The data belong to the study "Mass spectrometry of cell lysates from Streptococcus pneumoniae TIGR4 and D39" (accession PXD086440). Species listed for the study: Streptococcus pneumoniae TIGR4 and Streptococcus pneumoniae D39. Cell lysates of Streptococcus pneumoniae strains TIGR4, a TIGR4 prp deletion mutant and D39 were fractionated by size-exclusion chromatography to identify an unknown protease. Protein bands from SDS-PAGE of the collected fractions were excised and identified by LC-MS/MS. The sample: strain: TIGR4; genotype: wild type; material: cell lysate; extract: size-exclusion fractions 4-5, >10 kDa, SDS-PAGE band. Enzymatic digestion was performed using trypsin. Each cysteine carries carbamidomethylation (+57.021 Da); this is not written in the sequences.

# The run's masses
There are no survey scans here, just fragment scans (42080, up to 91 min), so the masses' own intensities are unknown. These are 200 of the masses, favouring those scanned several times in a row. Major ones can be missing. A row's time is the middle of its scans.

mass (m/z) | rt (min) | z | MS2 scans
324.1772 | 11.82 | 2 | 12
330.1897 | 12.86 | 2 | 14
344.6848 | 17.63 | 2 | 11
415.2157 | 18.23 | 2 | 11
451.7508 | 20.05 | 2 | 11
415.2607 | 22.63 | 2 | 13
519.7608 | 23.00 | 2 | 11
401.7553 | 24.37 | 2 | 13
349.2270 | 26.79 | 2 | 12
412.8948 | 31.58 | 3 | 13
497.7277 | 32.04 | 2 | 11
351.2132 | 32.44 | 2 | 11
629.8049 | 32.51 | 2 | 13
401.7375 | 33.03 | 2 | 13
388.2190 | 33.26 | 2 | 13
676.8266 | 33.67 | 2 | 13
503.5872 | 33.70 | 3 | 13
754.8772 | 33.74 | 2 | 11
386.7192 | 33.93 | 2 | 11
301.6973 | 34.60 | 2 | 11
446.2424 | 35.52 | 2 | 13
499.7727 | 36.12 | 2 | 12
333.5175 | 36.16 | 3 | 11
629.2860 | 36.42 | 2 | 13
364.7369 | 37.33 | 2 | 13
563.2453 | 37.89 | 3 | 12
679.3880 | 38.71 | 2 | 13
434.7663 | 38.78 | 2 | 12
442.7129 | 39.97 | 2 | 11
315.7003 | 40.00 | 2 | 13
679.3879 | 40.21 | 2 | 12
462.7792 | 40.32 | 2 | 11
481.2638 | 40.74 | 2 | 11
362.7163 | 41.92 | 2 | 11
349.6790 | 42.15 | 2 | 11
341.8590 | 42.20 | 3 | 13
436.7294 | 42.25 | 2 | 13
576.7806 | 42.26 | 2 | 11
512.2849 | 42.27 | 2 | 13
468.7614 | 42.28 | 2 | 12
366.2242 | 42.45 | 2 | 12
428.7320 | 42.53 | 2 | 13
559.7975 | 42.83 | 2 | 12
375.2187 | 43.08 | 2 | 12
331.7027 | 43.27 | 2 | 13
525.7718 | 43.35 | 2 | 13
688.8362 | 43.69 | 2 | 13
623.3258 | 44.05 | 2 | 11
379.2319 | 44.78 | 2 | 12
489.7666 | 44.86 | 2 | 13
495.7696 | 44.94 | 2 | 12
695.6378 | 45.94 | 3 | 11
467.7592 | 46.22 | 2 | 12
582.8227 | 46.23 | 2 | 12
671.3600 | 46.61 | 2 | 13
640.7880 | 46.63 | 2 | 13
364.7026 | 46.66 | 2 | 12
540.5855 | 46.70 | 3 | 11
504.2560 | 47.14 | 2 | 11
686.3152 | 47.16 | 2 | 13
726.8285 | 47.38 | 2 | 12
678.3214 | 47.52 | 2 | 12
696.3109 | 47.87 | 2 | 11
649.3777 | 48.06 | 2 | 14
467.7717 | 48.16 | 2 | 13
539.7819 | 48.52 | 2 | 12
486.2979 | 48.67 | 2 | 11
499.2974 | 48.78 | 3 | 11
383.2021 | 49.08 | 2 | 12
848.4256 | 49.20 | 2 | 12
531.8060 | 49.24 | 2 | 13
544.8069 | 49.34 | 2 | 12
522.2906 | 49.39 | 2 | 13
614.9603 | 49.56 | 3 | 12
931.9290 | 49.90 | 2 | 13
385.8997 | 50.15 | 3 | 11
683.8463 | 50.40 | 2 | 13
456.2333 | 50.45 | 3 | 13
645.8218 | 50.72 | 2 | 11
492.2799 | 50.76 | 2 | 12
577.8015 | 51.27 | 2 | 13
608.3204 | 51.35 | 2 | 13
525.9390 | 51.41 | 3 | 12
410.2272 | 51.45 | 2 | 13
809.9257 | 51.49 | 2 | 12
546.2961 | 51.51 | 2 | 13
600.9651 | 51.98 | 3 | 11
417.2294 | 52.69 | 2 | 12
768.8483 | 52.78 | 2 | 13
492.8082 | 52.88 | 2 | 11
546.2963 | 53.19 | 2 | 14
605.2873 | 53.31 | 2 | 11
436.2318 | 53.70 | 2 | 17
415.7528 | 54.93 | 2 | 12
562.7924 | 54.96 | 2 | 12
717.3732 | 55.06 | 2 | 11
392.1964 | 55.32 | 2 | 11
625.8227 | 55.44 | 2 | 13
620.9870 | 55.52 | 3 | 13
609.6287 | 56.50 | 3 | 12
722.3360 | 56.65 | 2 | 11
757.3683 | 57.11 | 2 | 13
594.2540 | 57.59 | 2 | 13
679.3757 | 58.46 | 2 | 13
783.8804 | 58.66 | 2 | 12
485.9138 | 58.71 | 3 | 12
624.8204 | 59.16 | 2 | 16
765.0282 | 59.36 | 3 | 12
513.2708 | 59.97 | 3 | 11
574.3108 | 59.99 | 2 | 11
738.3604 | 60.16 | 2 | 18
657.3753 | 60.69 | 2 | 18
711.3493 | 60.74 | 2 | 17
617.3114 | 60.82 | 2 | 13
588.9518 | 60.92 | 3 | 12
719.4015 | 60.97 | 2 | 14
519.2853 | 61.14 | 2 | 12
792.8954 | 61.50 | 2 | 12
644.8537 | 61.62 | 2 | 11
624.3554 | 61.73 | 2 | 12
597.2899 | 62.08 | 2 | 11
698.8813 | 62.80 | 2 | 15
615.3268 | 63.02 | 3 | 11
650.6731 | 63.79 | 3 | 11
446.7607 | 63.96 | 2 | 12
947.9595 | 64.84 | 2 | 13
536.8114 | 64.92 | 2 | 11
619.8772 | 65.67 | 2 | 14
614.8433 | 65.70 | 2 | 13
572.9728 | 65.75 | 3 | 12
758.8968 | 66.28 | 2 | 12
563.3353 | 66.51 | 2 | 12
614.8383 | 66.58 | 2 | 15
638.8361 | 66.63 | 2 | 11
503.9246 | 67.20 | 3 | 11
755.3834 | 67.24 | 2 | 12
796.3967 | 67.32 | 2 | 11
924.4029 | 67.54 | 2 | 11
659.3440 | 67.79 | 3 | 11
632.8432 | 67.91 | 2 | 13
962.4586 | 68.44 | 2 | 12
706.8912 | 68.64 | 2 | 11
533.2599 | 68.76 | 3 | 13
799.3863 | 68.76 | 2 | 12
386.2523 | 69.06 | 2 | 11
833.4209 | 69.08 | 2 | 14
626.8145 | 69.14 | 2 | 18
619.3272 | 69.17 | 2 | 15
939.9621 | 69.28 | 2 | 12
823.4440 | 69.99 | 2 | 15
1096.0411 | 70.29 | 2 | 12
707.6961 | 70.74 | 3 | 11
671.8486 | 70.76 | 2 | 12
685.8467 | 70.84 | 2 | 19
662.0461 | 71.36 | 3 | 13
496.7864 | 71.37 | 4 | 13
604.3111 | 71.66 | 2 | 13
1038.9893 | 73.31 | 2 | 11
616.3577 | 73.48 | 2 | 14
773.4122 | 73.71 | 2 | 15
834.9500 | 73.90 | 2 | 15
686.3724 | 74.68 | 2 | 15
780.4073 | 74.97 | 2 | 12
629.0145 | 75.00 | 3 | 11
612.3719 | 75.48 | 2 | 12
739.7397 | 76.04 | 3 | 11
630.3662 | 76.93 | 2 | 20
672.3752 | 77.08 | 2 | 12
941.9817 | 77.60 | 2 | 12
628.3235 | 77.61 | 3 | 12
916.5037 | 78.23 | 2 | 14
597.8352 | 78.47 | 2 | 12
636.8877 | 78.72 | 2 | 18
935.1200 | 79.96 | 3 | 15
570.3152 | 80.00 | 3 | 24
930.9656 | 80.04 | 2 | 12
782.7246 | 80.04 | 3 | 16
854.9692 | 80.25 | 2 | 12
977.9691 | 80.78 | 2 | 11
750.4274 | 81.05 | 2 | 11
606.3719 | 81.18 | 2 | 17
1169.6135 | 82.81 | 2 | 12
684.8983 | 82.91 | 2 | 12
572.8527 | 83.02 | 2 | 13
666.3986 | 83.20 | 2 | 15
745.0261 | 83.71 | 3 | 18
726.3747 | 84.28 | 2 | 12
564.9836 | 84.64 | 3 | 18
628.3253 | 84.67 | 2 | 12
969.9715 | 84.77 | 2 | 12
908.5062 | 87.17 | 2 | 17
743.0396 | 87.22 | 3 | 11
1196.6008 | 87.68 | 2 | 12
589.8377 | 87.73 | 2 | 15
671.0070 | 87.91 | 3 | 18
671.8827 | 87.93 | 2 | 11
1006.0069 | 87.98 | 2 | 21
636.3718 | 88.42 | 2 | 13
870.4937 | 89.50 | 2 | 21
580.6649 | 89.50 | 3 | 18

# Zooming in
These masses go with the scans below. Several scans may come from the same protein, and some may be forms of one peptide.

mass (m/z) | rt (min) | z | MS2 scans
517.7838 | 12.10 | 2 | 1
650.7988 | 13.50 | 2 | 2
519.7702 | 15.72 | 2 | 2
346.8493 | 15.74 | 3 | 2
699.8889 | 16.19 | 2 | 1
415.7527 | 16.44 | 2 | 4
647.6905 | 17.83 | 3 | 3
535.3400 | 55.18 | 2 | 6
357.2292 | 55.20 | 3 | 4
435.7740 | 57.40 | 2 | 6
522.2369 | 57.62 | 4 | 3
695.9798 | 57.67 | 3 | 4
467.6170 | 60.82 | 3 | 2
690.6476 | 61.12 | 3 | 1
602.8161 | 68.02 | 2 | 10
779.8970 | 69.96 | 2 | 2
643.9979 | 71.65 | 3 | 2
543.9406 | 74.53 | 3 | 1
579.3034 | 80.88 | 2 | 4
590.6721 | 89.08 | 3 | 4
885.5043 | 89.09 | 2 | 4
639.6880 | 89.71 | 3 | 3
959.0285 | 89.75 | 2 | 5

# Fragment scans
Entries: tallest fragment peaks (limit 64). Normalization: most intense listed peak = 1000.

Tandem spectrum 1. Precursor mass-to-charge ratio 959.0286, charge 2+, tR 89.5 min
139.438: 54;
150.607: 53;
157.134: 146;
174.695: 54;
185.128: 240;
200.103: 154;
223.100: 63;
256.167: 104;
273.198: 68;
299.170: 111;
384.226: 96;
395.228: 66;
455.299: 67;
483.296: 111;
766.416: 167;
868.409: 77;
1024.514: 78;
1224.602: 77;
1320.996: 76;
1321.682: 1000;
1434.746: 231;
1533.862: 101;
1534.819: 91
Candidate: ALAQVLPSLEEFPYAIR 99%
Assignments:
| m/z | ion |
|---|---|
| 766.416 | y6 |
| 1024.514 | y8 |
| 1321.682 | y11 |
| 1434.746 | y12 |
| 185.128 | b2 |
| 256.167 | b3 |
| 384.226 | b4 |
| 483.296 | b5 |
| 157.134 | a2 |
| 455.299 | a5 |
| 200.103 | internal AQ |
| 299.170 | internal AQV |

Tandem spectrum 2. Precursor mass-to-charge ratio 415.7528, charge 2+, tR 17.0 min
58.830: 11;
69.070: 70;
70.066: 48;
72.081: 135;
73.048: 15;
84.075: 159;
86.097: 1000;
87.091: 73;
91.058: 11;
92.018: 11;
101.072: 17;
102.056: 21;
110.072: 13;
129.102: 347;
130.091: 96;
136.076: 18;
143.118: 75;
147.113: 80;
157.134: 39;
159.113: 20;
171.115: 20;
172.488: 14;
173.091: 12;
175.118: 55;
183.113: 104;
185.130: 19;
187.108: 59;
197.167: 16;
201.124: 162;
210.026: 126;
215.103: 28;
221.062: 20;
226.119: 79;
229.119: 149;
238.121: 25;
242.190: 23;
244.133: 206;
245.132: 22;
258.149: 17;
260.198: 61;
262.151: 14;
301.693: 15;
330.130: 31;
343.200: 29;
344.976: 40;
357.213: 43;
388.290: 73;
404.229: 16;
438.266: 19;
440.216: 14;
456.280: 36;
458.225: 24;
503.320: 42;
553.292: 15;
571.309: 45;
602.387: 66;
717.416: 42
Candidate: IDVDKIK 95%
Assignments:
| m/z | ion |
|---|---|
| 147.113 | y1 |
| 260.198 | y2 |
| 388.290 | y3 |
| 503.320 | y4 |
| 602.387 | y5 |
| 301.693 | y5^2+ |
| 717.416 | y6 |
| 229.119 | b2 |
| 571.309 | b5 |
| 129.102 | y1-H2O |
| 553.292 | b5-H2O |
| 201.124 | a2 |
| 187.108 | internal DV-CO |
| 215.103 | internal DV |
| 330.130 | internal DVD |
| 343.200 | internal VDK |
| 357.213 | internal DKI |
| 456.280 | internal VDKI |
| 458.225 | internal DVDK |
| 72.081 | V immonium |
| 86.097 | L/I immonium |

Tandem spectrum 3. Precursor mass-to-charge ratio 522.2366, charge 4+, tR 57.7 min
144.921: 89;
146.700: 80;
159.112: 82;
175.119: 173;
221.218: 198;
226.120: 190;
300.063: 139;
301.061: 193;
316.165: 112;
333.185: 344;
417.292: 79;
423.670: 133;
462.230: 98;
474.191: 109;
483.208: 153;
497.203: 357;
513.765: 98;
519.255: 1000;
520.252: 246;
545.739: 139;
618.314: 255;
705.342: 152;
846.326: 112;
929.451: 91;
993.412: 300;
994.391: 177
Candidate: FM[Oxidation]HHYNFPQYSVGETGR 99%
Assignments:
| m/z | ion |
|---|---|
| 175.119 | y1 |
| 333.185 | y3 |
| 462.230 | y4 |
| 519.255 | y5 |
| 618.314 | y6 |
| 705.342 | y7 |
| 846.326 | b6 |
| 423.670 | b6^2+ |
| 993.412 | b7 |
| 497.203 | b7^2+ |
| 545.739 | b8^2+ |
| 316.165 | y3-NH3 |

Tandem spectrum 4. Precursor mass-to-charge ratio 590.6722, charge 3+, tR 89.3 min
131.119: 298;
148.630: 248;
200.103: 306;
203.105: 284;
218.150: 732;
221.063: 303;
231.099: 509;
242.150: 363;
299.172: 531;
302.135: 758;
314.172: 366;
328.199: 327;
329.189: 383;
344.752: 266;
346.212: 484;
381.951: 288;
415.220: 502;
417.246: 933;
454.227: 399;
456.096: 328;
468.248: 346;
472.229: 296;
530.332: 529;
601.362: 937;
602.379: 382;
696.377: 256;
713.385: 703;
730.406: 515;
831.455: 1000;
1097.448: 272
Candidate: IQGITAEILTEALAQAK 99%
Assignments:
| m/z | ion |
|---|---|
| 218.150 | y2 |
| 346.212 | y3 |
| 417.246 | y4 |
| 530.332 | y5 |
| 601.362 | y6 |
| 730.406 | y7 |
| 831.455 | y8 |
| 242.150 | b2 |
| 299.172 | b3 |
| 713.385 | b7 |
| 328.199 | y3-H2O |
| 200.103 | internal AQ |
| 231.099 | internal TE |
| 302.135 | internal TAE |
| 314.172 | internal AEI |
| 415.220 | internal ITAE |

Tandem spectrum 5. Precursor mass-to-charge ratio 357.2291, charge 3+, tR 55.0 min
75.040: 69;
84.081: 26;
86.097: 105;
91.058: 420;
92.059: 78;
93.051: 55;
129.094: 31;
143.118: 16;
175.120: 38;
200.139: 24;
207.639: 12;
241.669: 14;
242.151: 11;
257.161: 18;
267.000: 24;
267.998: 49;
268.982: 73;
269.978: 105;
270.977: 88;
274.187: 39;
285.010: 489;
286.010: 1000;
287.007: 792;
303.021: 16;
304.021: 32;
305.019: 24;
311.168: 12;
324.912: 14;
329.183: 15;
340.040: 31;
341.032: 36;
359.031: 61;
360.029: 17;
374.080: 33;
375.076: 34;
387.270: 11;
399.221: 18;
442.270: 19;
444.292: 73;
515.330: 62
Candidate: AKEIIAGLVR 90%
Assignments:
| m/z | ion |
|---|---|
| 175.120 | y1 |
| 274.187 | y2 |
| 387.270 | y3 |
| 444.292 | y4 |
| 515.330 | y5 |
| 200.139 | b2 |
| 329.183 | b3 |
| 442.270 | b4 |
| 257.161 | y2-NH3 |
| 92.059 | b2-NH3^2+ |
| 311.168 | b3-H2O |
| 84.081 | K-NH3 immonium |
| 86.097 | L/I immonium |

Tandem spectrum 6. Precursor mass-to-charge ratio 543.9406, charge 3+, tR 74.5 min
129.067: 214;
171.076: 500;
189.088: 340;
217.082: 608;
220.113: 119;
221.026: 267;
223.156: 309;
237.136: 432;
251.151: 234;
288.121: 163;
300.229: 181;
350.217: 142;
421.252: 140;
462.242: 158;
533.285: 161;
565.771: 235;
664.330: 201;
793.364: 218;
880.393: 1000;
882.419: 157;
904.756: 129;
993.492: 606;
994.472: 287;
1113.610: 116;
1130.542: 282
Candidate: TDALVHISEMAWTR 99%
Assignments:
| m/z | ion |
|---|---|
| 462.242 | y3 |
| 533.285 | y4 |
| 664.330 | y5 |
| 793.364 | y6 |
| 880.393 | y7 |
| 993.492 | y8 |
| 1130.542 | y9 |
| 565.771 | y9^2+ |
| 217.082 | b2 |
| 288.121 | b3 |
| 189.088 | a2 |
| 223.156 | internal HI-CO |
| 237.136 | internal VH |
| 251.151 | internal HI |
| 350.217 | internal LVH |
| 421.252 | internal ALVH |

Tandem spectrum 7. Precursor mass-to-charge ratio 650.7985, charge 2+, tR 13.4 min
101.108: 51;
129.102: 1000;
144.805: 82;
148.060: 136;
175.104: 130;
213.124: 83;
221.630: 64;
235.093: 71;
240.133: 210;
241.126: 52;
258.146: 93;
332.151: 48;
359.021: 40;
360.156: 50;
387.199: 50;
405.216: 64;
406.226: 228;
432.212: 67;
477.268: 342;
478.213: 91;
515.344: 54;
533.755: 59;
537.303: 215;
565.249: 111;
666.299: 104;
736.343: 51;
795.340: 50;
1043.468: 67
Candidate: KEFTETSKDSE 99%
Assignments:
| m/z | ion |
|---|---|
| 148.060 | y1 |
| 235.093 | y2 |
| 478.213 | y4 |
| 565.249 | y5 |
| 666.299 | y6 |
| 795.340 | y7 |
| 1043.468 | y9 |
| 258.146 | b2 |
| 405.216 | b3 |
| 736.343 | b6 |
| 533.755 | b9^2+ |
| 240.133 | b2-H2O |
| 387.199 | b3-H2O |
| 101.108 | a1 |
| 432.212 | internal TSKD |

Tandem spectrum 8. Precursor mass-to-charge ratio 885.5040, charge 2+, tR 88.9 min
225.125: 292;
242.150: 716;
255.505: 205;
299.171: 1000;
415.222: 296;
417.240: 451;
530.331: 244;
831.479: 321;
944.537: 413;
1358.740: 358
Same neutral mass as scan 4, in a different charge state and at about the same time. The peaks in common include that scan's b2, b3, y4 and y5.
Candidate: IQGITAEILTEALAQAK 90%
Assignments:
| m/z | ion |
|---|---|
| 417.240 | y4 |
| 530.331 | y5 |
| 944.537 | y9 |
| 1358.740 | y13 |
| 242.150 | b2 |
| 299.171 | b3 |
| 225.125 | b2-NH3 |

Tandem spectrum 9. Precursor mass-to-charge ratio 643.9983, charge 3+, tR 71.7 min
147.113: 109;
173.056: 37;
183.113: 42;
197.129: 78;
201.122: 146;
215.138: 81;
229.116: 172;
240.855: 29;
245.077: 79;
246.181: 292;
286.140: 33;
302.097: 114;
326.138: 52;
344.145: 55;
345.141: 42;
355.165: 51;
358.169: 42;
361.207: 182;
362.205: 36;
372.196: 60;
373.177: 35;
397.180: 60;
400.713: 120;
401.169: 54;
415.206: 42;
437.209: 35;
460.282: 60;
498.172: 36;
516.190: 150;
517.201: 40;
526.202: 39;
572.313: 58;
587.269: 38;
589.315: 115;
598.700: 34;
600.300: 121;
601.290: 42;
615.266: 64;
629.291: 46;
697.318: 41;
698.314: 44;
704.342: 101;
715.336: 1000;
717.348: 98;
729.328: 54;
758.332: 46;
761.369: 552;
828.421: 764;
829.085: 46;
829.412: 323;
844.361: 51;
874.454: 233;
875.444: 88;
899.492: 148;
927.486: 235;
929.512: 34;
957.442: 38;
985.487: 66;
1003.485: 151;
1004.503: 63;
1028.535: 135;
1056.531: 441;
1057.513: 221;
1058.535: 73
Candidate: TNRVEDLVEIGDEVDVK 99%
Assignments:
| m/z | ion |
|---|---|
| 147.113 | y1 |
| 246.181 | y2 |
| 361.207 | y3 |
| 460.282 | y4 |
| 589.315 | y5 |
| 704.342 | y6 |
| 761.369 | y7 |
| 874.454 | y8 |
| 1003.485 | y9 |
| 372.196 | b3 |
| 600.300 | b5 |
| 715.336 | b6 |
| 358.169 | b6^2+ |
| 828.421 | b7 |
| 927.486 | b8 |
| 1056.531 | b9 |
| 985.487 | y9-H2O |
| 697.318 | b6-H2O |
| 698.314 | b6-NH3 |
| 572.313 | a5 |
| 899.492 | a8 |
| 1028.535 | a9 |
| 173.056 | internal GD |
| 201.122 | internal VE-CO |
| 229.116 | internal VE |
| 245.077 | internal ED |
| 286.140 | internal IGD |
| 302.097 | internal GDE |
| 344.145 | internal VED |
| 401.169 | internal GDEV |

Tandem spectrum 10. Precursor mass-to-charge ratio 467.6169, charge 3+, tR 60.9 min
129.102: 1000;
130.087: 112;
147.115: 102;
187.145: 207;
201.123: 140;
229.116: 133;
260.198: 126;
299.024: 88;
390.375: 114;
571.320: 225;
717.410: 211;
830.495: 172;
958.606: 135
Relative to scan 2, this peptide measures about 570.34 Da heavier. Shared peaks include that scan's b2, y1, y2 and y6. Moved by the same mass: scan 2's y3 to 958.606 (y8 here).
Candidate: IDTIKIDVDKIK 99%
Assignments:
| m/z | ion |
|---|---|
| 147.115 | y1 |
| 260.198 | y2 |
| 717.410 | y6 |
| 830.495 | y7 |
| 958.606 | y8 |
| 229.116 | b2 |
| 571.320 | b10^2+ |
| 129.102 | y1-H2O |
| 130.087 | y1-NH3 |
| 201.123 | a2 |

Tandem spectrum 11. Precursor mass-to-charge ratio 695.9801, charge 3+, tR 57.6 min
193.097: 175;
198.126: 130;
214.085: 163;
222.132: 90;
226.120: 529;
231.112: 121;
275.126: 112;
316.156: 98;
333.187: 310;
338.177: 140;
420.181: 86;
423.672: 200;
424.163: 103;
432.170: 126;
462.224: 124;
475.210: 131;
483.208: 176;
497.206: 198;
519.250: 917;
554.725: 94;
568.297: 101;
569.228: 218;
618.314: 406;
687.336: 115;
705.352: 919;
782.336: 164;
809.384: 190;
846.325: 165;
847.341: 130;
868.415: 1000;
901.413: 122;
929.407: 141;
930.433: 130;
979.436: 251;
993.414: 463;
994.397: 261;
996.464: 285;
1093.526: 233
Same neutral mass as scan 3, at another charge and at about the same time. Recurring here: that scan's b6^2+, b7, b7^2+, y3, y4, y5, y6 and y7.
Candidate: FM[Oxidation]HHYNFPQYSVGETGR 99%
Assignments:
| m/z | ion |
|---|---|
| 333.187 | y3 |
| 462.224 | y4 |
| 519.250 | y5 |
| 618.314 | y6 |
| 705.352 | y7 |
| 868.415 | y8 |
| 996.464 | y9 |
| 1093.526 | y10 |
| 432.170 | b3 |
| 569.228 | b4 |
| 846.325 | b6 |
| 423.672 | b6^2+ |
| 993.414 | b7 |
| 497.206 | b7^2+ |
| 316.156 | y3-NH3 |
| 687.336 | y7-H2O |
| 979.436 | y9-NH3 |
| 231.112 | b2-CH4SO |
| 782.336 | b6-CH4SO |
| 929.407 | b7-CH4SO |
| 226.120 | internal PQ |
| 275.126 | internal HH |

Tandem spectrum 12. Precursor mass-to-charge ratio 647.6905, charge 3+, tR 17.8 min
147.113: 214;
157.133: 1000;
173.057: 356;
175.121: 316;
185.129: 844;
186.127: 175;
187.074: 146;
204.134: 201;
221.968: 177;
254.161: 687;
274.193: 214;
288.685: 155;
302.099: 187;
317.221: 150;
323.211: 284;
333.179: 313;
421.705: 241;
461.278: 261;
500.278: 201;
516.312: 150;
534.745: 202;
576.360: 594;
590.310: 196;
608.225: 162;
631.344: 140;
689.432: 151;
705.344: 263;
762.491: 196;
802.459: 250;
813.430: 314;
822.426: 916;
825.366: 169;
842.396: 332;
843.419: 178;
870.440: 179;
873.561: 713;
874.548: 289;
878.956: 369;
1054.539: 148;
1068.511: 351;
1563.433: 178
Candidate: ALLPRPPKPEHDEKGEK 99%
Assignments:
| m/z | ion |
|---|---|
| 147.113 | y1 |
| 333.179 | y3 |
| 461.278 | y4 |
| 590.310 | y5 |
| 705.344 | y6 |
| 842.396 | y7 |
| 421.705 | y7^2+ |
| 1068.511 | y9 |
| 534.745 | y9^2+ |
| 822.426 | y14^2+ |
| 878.956 | y15^2+ |
| 185.129 | b2 |
| 873.561 | b8 |
| 825.366 | y7-NH3 |
| 813.430 | y14-H2O^2+ |
| 870.440 | y15-NH3^2+ |
| 157.133 | a2 |
| 187.074 | internal GE |
| 254.161 | internal PR |
| 323.211 | internal PPK |
| 576.360 | internal PRPPK |

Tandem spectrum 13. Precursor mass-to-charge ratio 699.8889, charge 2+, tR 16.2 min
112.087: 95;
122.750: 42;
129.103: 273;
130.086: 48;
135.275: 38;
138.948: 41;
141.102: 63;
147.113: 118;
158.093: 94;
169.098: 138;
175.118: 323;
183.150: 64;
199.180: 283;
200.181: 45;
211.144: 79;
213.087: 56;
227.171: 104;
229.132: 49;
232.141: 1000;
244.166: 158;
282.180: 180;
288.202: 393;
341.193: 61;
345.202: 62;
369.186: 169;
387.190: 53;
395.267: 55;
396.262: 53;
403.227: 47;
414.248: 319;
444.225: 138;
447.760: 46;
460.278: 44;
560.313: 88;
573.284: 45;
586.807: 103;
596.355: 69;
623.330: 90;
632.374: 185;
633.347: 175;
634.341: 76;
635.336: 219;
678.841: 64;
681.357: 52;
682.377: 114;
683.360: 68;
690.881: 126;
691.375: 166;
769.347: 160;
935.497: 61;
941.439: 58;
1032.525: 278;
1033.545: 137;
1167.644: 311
Candidate: LITEDKVRPDGR 90%
Assignments:
| m/z | ion |
|---|---|
| 175.118 | y1 |
| 232.141 | y2 |
| 444.225 | y4 |
| 414.248 | y7^2+ |
| 586.807 | y10^2+ |
| 227.171 | b2 |
| 1167.644 | b10 |
| 158.093 | y1-NH3 |
| 341.193 | y6-H2O^2+ |
| 634.341 | y11-H2O^2+ |
| 682.377 | b6-H2O |
| 683.360 | b6-NH3 |
| 199.180 | a2 |
| 690.881 | precursor-H2O^2+ |
| 691.375 | precursor-NH3^2+ |
| 213.087 | internal PD |
| 112.087 | R-NH3 immonium |

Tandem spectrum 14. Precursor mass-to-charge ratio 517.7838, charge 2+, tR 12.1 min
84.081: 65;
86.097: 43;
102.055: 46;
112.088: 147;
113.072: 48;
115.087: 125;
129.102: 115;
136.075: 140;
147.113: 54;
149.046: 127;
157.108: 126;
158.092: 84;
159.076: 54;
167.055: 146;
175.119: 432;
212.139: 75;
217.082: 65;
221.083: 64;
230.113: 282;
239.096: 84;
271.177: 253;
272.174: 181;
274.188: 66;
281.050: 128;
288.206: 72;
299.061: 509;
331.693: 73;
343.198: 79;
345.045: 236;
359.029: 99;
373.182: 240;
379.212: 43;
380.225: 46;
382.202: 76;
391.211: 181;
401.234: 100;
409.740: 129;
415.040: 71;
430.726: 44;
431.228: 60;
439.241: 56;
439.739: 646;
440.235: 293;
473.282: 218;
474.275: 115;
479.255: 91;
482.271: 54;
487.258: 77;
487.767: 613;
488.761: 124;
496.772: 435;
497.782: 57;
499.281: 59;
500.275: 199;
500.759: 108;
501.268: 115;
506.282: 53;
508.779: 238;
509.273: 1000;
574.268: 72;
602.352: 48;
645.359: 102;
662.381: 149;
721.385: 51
Candidate: SERPHRPR 50% or other 50%
Assignments:
| m/z | ion |
|---|---|
| 175.119 | y1 |
| 272.174 | y2 |
| 662.381 | y5 |
| 331.693 | y5^2+ |
| 409.740 | y6^2+ |
| 474.275 | y7^2+ |
| 217.082 | b2 |
| 373.182 | b3 |
| 382.202 | b6^2+ |
| 430.726 | b7^2+ |
| 157.108 | y1-H2O |
| 158.092 | y1-NH3 |
| 645.359 | y5-NH3 |
| 401.234 | y6-NH3^2+ |
| 508.779 | precursor-H2O^2+ |
| 509.273 | precursor-NH3^2+ |
| 102.055 | E immonium |
| 112.088 | R-NH3 immonium |

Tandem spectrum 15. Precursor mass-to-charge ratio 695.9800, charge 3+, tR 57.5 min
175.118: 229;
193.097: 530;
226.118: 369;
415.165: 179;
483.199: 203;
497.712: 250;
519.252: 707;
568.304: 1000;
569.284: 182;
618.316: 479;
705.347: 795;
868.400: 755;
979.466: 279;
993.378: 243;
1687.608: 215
Same precursor as scan 11 and at about the same time. Shared peaks include scan 11's y5, y6, y7 and y8.
Candidate: FM[Oxidation]HHYNFPQYSVGETGR 90%
Assignments:
| m/z | ion |
|---|---|
| 175.118 | y1 |
| 519.252 | y5 |
| 618.316 | y6 |
| 705.347 | y7 |
| 868.400 | y8 |
| 993.378 | b7 |
| 226.118 | internal PQ |

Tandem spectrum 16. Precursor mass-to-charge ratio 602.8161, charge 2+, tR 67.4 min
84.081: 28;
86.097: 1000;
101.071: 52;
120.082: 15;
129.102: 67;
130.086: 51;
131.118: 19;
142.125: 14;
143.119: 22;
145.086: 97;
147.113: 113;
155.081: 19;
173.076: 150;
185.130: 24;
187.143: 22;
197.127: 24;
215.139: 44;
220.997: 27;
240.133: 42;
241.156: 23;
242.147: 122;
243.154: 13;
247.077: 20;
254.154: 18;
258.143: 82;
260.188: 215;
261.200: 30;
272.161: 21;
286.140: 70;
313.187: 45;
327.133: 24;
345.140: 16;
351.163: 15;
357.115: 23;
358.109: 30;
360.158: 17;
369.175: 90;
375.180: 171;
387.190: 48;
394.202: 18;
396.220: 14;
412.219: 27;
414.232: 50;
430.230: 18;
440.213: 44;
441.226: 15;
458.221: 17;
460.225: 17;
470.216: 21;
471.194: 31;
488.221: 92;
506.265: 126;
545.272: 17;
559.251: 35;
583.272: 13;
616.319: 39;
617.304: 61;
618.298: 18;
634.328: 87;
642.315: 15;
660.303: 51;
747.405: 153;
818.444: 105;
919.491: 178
Candidate: DGITALQMDIK 99%
Assignments:
| m/z | ion |
|---|---|
| 147.113 | y1 |
| 506.265 | y4 |
| 634.328 | y5 |
| 747.405 | y6 |
| 818.444 | y7 |
| 919.491 | y8 |
| 286.140 | b3 |
| 387.190 | b4 |
| 458.221 | b5 |
| 129.102 | y1-H2O |
| 130.086 | y1-NH3 |
| 616.319 | y5-H2O |
| 617.304 | y5-NH3 |
| 369.175 | b4-H2O |
| 440.213 | b5-H2O |
| 258.143 | a3 |
| 430.230 | a5 |
| 185.130 | internal AL |
| 187.143 | internal IT-CO |
| 197.127 | internal IT-H2O |
| 215.139 | internal IT |
| 247.077 | internal MD |
| 272.161 | internal GIT |
| 313.187 | internal ALQ |
| 360.158 | internal MDI |
| 414.232 | internal TALQ |
| 488.221 | internal LQMD |
| 84.081 | K-NH3 immonium |
| 86.097 | L/I immonium |
| 101.071 | Q immonium |

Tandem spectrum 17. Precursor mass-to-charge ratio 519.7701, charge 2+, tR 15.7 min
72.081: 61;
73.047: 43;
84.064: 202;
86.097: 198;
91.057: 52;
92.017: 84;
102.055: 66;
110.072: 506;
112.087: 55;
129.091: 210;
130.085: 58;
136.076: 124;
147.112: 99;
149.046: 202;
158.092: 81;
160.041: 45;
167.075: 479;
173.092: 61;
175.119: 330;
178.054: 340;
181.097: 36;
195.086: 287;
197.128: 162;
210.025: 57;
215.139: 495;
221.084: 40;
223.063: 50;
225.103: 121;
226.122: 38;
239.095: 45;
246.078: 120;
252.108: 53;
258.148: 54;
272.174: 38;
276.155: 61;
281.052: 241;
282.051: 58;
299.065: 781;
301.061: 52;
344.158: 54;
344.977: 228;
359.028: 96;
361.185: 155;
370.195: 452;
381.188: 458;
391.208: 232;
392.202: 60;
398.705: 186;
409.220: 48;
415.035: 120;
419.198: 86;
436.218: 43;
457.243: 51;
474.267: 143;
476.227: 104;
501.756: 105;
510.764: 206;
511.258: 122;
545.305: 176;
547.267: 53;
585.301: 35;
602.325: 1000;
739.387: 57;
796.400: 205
Candidate: EIGHGALGER 99%
Assignments:
| m/z | ion |
|---|---|
| 175.119 | y1 |
| 361.185 | y3 |
| 474.267 | y4 |
| 545.305 | y5 |
| 602.325 | y6 |
| 739.387 | y7 |
| 370.195 | y7^2+ |
| 796.400 | y8 |
| 398.705 | y8^2+ |
| 158.092 | y1-NH3 |
| 344.158 | y3-NH3 |
| 457.243 | y4-NH3 |
| 585.301 | y6-NH3 |
| 419.198 | b4-H2O |
| 476.227 | b5-H2O |
| 547.267 | b6-H2O |
| 102.055 | a1 |
| 215.139 | a2 |
| 510.764 | precursor-H2O^2+ |
| 511.258 | precursor-NH3^2+ |
| 195.086 | internal GH |
| 252.108 | internal GHG |
| 86.097 | L/I immonium |
| 110.072 | H immonium |
| 112.087 | R-NH3 immonium |

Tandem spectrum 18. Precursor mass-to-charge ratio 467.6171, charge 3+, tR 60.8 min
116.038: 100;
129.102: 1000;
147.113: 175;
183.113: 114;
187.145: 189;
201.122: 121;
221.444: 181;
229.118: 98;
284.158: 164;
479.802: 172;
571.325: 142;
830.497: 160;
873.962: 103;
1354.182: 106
The same precursor as scan 10 and at about the same time. Shared peaks include that scan's b2, b10^2+, y1 and y7.
Candidate: IDTIKIDVDKIK 90%
Assignments:
| m/z | ion |
|---|---|
| 147.113 | y1 |
| 830.497 | y7 |
| 479.802 | y8^2+ |
| 229.118 | b2 |
| 571.325 | b10^2+ |
| 129.102 | y1-H2O |
| 201.122 | a2 |

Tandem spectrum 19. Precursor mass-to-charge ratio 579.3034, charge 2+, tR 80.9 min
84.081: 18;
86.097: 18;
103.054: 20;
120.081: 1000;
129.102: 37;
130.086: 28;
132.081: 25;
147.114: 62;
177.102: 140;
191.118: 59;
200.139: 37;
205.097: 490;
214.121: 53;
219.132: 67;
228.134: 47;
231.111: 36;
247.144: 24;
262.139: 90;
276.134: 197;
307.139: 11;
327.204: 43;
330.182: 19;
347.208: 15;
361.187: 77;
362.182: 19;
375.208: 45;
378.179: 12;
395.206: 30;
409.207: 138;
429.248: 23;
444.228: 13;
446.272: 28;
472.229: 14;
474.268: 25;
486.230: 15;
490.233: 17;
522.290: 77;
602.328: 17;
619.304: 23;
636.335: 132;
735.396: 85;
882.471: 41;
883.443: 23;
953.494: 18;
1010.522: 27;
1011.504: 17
Candidate: FGAFVNLFDK 99%
Assignments:
| m/z | ion |
|---|---|
| 147.114 | y1 |
| 262.139 | y2 |
| 409.207 | y3 |
| 522.290 | y4 |
| 636.335 | y5 |
| 735.396 | y6 |
| 882.471 | y7 |
| 953.494 | y8 |
| 1010.522 | y9 |
| 205.097 | b2 |
| 276.134 | b3 |
| 1011.504 | b9 |
| 129.102 | y1-H2O |
| 130.086 | y1-NH3 |
| 619.304 | y5-NH3 |
| 177.102 | a2 |
| 200.139 | internal NL-CO |
| 228.134 | internal NL |
| 247.144 | internal FV |
| 327.204 | internal VNL |
| 361.187 | internal FVN |
| 474.268 | internal FVNL |
| 490.233 | internal NLFD |
| 84.081 | K-NH3 immonium |
| 86.097 | L/I immonium |
| 120.081 | F immonium |

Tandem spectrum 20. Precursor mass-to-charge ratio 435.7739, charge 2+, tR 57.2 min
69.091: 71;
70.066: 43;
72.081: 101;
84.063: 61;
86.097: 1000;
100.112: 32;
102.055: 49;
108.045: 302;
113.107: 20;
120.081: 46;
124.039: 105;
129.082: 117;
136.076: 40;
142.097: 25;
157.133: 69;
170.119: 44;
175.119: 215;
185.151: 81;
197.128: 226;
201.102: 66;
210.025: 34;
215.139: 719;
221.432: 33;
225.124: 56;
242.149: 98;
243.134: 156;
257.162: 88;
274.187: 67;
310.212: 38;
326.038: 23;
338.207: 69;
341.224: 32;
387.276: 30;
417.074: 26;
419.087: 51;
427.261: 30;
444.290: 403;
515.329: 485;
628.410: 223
Against scan 5, the neutral mass is about 199.13 Da lighter. The peaks in common include scan 5's y1, y2, y3, y4 and y5. Moved by the same mass: scan 5's b4 to 243.134 (b2 here).
Candidate: EIIAGLVR 99%
Assignments:
| m/z | ion |
|---|---|
| 175.119 | y1 |
| 274.187 | y2 |
| 387.276 | y3 |
| 444.290 | y4 |
| 515.329 | y5 |
| 628.410 | y6 |
| 243.134 | b2 |
| 427.261 | b4 |
| 257.162 | y2-NH3 |
| 225.124 | b2-H2O |
| 338.207 | b3-H2O |
| 102.055 | a1 |
| 215.139 | a2 |
| 242.149 | internal IAG |
| 72.081 | V immonium |
| 86.097 | L/I immonium |

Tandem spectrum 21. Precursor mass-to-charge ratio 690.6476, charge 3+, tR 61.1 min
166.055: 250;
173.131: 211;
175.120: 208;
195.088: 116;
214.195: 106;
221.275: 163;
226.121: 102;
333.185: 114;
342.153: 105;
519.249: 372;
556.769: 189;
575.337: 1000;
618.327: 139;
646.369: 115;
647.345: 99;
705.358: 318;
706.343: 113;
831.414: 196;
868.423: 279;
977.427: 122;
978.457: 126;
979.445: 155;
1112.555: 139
Relative to scan 3, the neutral mass is about 16.00 Da lighter. Recurring here: scan 3's y1, y3, y5, y6 and y7. Shifted by that mass: scan 3's b7 to 977.427.
Candidate: FMHHYNFPQYSVGETGR 90%
Assignments:
| m/z | ion |
|---|---|
| 175.120 | y1 |
| 333.185 | y3 |
| 519.249 | y5 |
| 618.327 | y6 |
| 705.358 | y7 |
| 868.423 | y8 |
| 977.427 | b7 |
| 978.457 | y9-H2O |
| 979.445 | y9-NH3 |

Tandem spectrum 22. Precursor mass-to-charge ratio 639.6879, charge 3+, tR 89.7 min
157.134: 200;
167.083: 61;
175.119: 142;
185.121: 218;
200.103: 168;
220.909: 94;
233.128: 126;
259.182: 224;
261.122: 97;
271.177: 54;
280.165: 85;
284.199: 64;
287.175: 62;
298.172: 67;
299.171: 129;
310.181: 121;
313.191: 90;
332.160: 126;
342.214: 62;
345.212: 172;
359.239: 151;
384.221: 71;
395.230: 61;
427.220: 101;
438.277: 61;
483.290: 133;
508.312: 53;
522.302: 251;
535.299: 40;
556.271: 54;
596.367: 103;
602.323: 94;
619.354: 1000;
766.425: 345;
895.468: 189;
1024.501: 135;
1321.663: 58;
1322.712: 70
The same neutral mass as scan 1, in a different charge state and at about the same time. Shared peaks include scan 1's b4, b5, y6, y8 and y11.
Candidate: ALAQVLPSLEEFPYAIR 99%
Assignments:
| m/z | ion |
|---|---|
| 175.119 | y1 |
| 359.239 | y3 |
| 522.302 | y4 |
| 619.354 | y5 |
| 310.181 | y5^2+ |
| 766.425 | y6 |
| 895.468 | y7 |
| 1024.501 | y8 |
| 1321.663 | y11 |
| 384.221 | b4 |
| 483.290 | b5 |
| 596.367 | b6 |
| 271.177 | y2-NH3 |
| 342.214 | y3-NH3 |
| 602.323 | y5-NH3 |
| 157.134 | a2 |
| 200.103 | internal AQ |
| 233.128 | internal PY-CO |
| 261.122 | internal PY |
| 280.165 | internal LPS-H2O |
| 298.172 | internal LPS |
| 299.171 | internal AQV |
| 332.160 | internal PYA |
| 427.220 | internal PSLE |

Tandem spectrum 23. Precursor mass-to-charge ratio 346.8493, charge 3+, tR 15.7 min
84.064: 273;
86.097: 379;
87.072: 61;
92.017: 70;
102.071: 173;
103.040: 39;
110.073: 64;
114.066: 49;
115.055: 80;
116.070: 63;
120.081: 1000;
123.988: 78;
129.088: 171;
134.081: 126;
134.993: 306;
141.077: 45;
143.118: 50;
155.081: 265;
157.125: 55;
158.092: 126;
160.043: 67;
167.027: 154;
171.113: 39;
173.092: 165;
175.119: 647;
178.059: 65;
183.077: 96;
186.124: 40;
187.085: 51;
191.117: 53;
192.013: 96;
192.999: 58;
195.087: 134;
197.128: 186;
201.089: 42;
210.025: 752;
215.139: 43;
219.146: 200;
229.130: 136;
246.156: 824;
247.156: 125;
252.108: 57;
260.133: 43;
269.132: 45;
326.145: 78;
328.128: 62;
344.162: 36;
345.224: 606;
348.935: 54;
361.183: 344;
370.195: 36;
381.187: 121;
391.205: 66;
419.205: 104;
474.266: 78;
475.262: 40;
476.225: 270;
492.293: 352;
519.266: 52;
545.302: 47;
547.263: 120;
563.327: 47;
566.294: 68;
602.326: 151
Same neutral mass as scan 17, in a different charge state and at about the same time. Recurring here: scan 17's y1, y3, y4, y5, y6 and y7^2+.
Candidate: EIGHGALGER 99%
Assignments:
| m/z | ion |
|---|---|
| 175.119 | y1 |
| 361.183 | y3 |
| 474.266 | y4 |
| 545.302 | y5 |
| 602.326 | y6 |
| 370.195 | y7^2+ |
| 158.092 | y1-NH3 |
| 419.205 | b4-H2O |
| 476.225 | b5-H2O |
| 547.263 | b6-H2O |
| 215.139 | a2 |
| 252.108 | internal GHG |
| 86.097 | L/I immonium |
| 110.073 | H immonium |

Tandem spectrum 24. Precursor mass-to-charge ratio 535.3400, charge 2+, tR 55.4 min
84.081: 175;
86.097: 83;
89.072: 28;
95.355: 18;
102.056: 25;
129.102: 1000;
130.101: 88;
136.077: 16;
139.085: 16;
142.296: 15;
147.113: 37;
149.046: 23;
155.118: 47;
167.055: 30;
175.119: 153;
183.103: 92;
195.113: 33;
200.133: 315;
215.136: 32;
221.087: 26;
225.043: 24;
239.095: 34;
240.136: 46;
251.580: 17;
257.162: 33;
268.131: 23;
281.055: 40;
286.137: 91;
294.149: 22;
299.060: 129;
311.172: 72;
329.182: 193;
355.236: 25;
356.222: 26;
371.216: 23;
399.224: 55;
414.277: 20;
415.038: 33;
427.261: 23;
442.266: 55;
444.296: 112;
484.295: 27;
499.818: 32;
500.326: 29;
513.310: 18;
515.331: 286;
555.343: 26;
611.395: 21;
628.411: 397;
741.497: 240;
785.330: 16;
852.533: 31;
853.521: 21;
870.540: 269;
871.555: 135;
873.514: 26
The same neutral mass as scan 5, at another charge and at about the same time. Recurring here: that scan's b3, b4, y1, y4 and y5.
Candidate: AKEIIAGLVR 99%
Assignments:
| m/z | ion |
|---|---|
| 175.119 | y1 |
| 444.296 | y4 |
| 515.331 | y5 |
| 628.411 | y6 |
| 741.497 | y7 |
| 870.540 | y8 |
| 499.818 | y9^2+ |
| 329.182 | b3 |
| 442.266 | b4 |
| 555.343 | b5 |
| 257.162 | y2-NH3 |
| 427.261 | y4-NH3 |
| 611.395 | y6-NH3 |
| 852.533 | y8-H2O |
| 853.521 | y8-NH3 |
| 311.172 | b3-H2O |
| 355.236 | internal IIAG |
| 84.081 | K-NH3 immonium |
| 86.097 | L/I immonium |
| 102.056 | E immonium |

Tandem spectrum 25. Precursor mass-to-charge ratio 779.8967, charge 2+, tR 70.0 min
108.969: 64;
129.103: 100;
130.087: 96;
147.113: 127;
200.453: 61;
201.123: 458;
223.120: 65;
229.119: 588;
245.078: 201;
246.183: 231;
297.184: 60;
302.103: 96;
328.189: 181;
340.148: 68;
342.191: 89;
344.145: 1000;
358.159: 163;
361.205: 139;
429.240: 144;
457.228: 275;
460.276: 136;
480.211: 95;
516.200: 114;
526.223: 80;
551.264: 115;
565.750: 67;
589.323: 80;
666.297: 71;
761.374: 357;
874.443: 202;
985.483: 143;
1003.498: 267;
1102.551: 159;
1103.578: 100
Against scan 9, this peptide measures about 371.19 Da lighter. The peaks in common include scan 9's y1, y2, y3, y4, y5, y7, y8 and y9. Shifted by that mass: scan 9's b6 to 344.145 (b3 here), b7 to 457.228 (b4 here).
Candidate: VEDLVEIGDEVDVK 99%
Assignments:
| m/z | ion |
|---|---|
| 147.113 | y1 |
| 246.183 | y2 |
| 361.205 | y3 |
| 460.276 | y4 |
| 589.323 | y5 |
| 761.374 | y7 |
| 874.443 | y8 |
| 1003.498 | y9 |
| 1102.551 | y10 |
| 229.119 | b2 |
| 344.145 | b3 |
| 457.228 | b4 |
| 129.103 | y1-H2O |
| 130.087 | y1-NH3 |
| 985.483 | y9-H2O |
| 201.123 | a2 |
| 245.078 | internal ED |
| 328.189 | internal DLV |
| 340.148 | internal EDL-H2O |
| 358.159 | internal EDL |

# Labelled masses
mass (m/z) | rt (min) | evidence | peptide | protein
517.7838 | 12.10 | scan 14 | SERPHRPR (uncertain) | pnp, if the peptide is right
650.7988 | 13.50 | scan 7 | KEFTETSKDSE | pnp
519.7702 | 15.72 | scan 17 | EIGHGALGER | pnp
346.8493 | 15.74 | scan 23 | EIGHGALGER | pnp
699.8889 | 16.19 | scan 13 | LITEDKVRPDGR | pnp
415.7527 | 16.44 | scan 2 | IDVDKIK | pnp (or a close relative)
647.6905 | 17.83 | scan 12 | ALLPRPPKPEHDEKGEK | pnp
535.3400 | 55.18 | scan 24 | AKEIIAGLVR | pnp
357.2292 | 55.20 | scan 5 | AKEIIAGLVR | pnp
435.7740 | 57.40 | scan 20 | EIIAGLVR | pnp
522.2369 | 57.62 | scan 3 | FM[Oxidation]HHYNFPQYSVGETGR | pnp
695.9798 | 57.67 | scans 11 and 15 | FM[Oxidation]HHYNFPQYSVGETGR | pnp
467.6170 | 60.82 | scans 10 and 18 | IDTIKIDVDKIK | pnp
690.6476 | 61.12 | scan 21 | FMHHYNFPQYSVGETGR | pnp
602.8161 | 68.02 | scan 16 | DGITALQMDIK | pnp
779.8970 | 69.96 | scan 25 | VEDLVEIGDEVDVK | pnp
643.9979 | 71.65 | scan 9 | TNRVEDLVEIGDEVDVK | pnp
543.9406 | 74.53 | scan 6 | TDALVHISEMAWTR | pnp
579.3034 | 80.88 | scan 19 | FGAFVNLFDK | pnp
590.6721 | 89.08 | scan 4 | IQGITAEILTEALAQAK | pnp
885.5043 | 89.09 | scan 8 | IQGITAEILTEALAQAK | pnp
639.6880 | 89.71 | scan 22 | ALAQVLPSLEEFPYAIR | pnp
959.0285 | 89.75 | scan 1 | ALAQVLPSLEEFPYAIR | pnp

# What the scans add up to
- Scans 1, 2, 3, 4, 5, 6, 7, 8, 9, 10, 11, 12, 13, 15, 16, 17, 18, 19, 20, 21, 22, 23, 24 and 25: 16 peptides of Polyribonucleotide nucleotidyltransferase (pnp, Q97S28). These scans cover residues 311-322, 379-395, 403-429, 503-530, 558-569, 611-620, 638-678, 694-710 and 727-737 of its 737 residues. 1 of the peptides could also come from a close relative. Scan 14 may belong here too.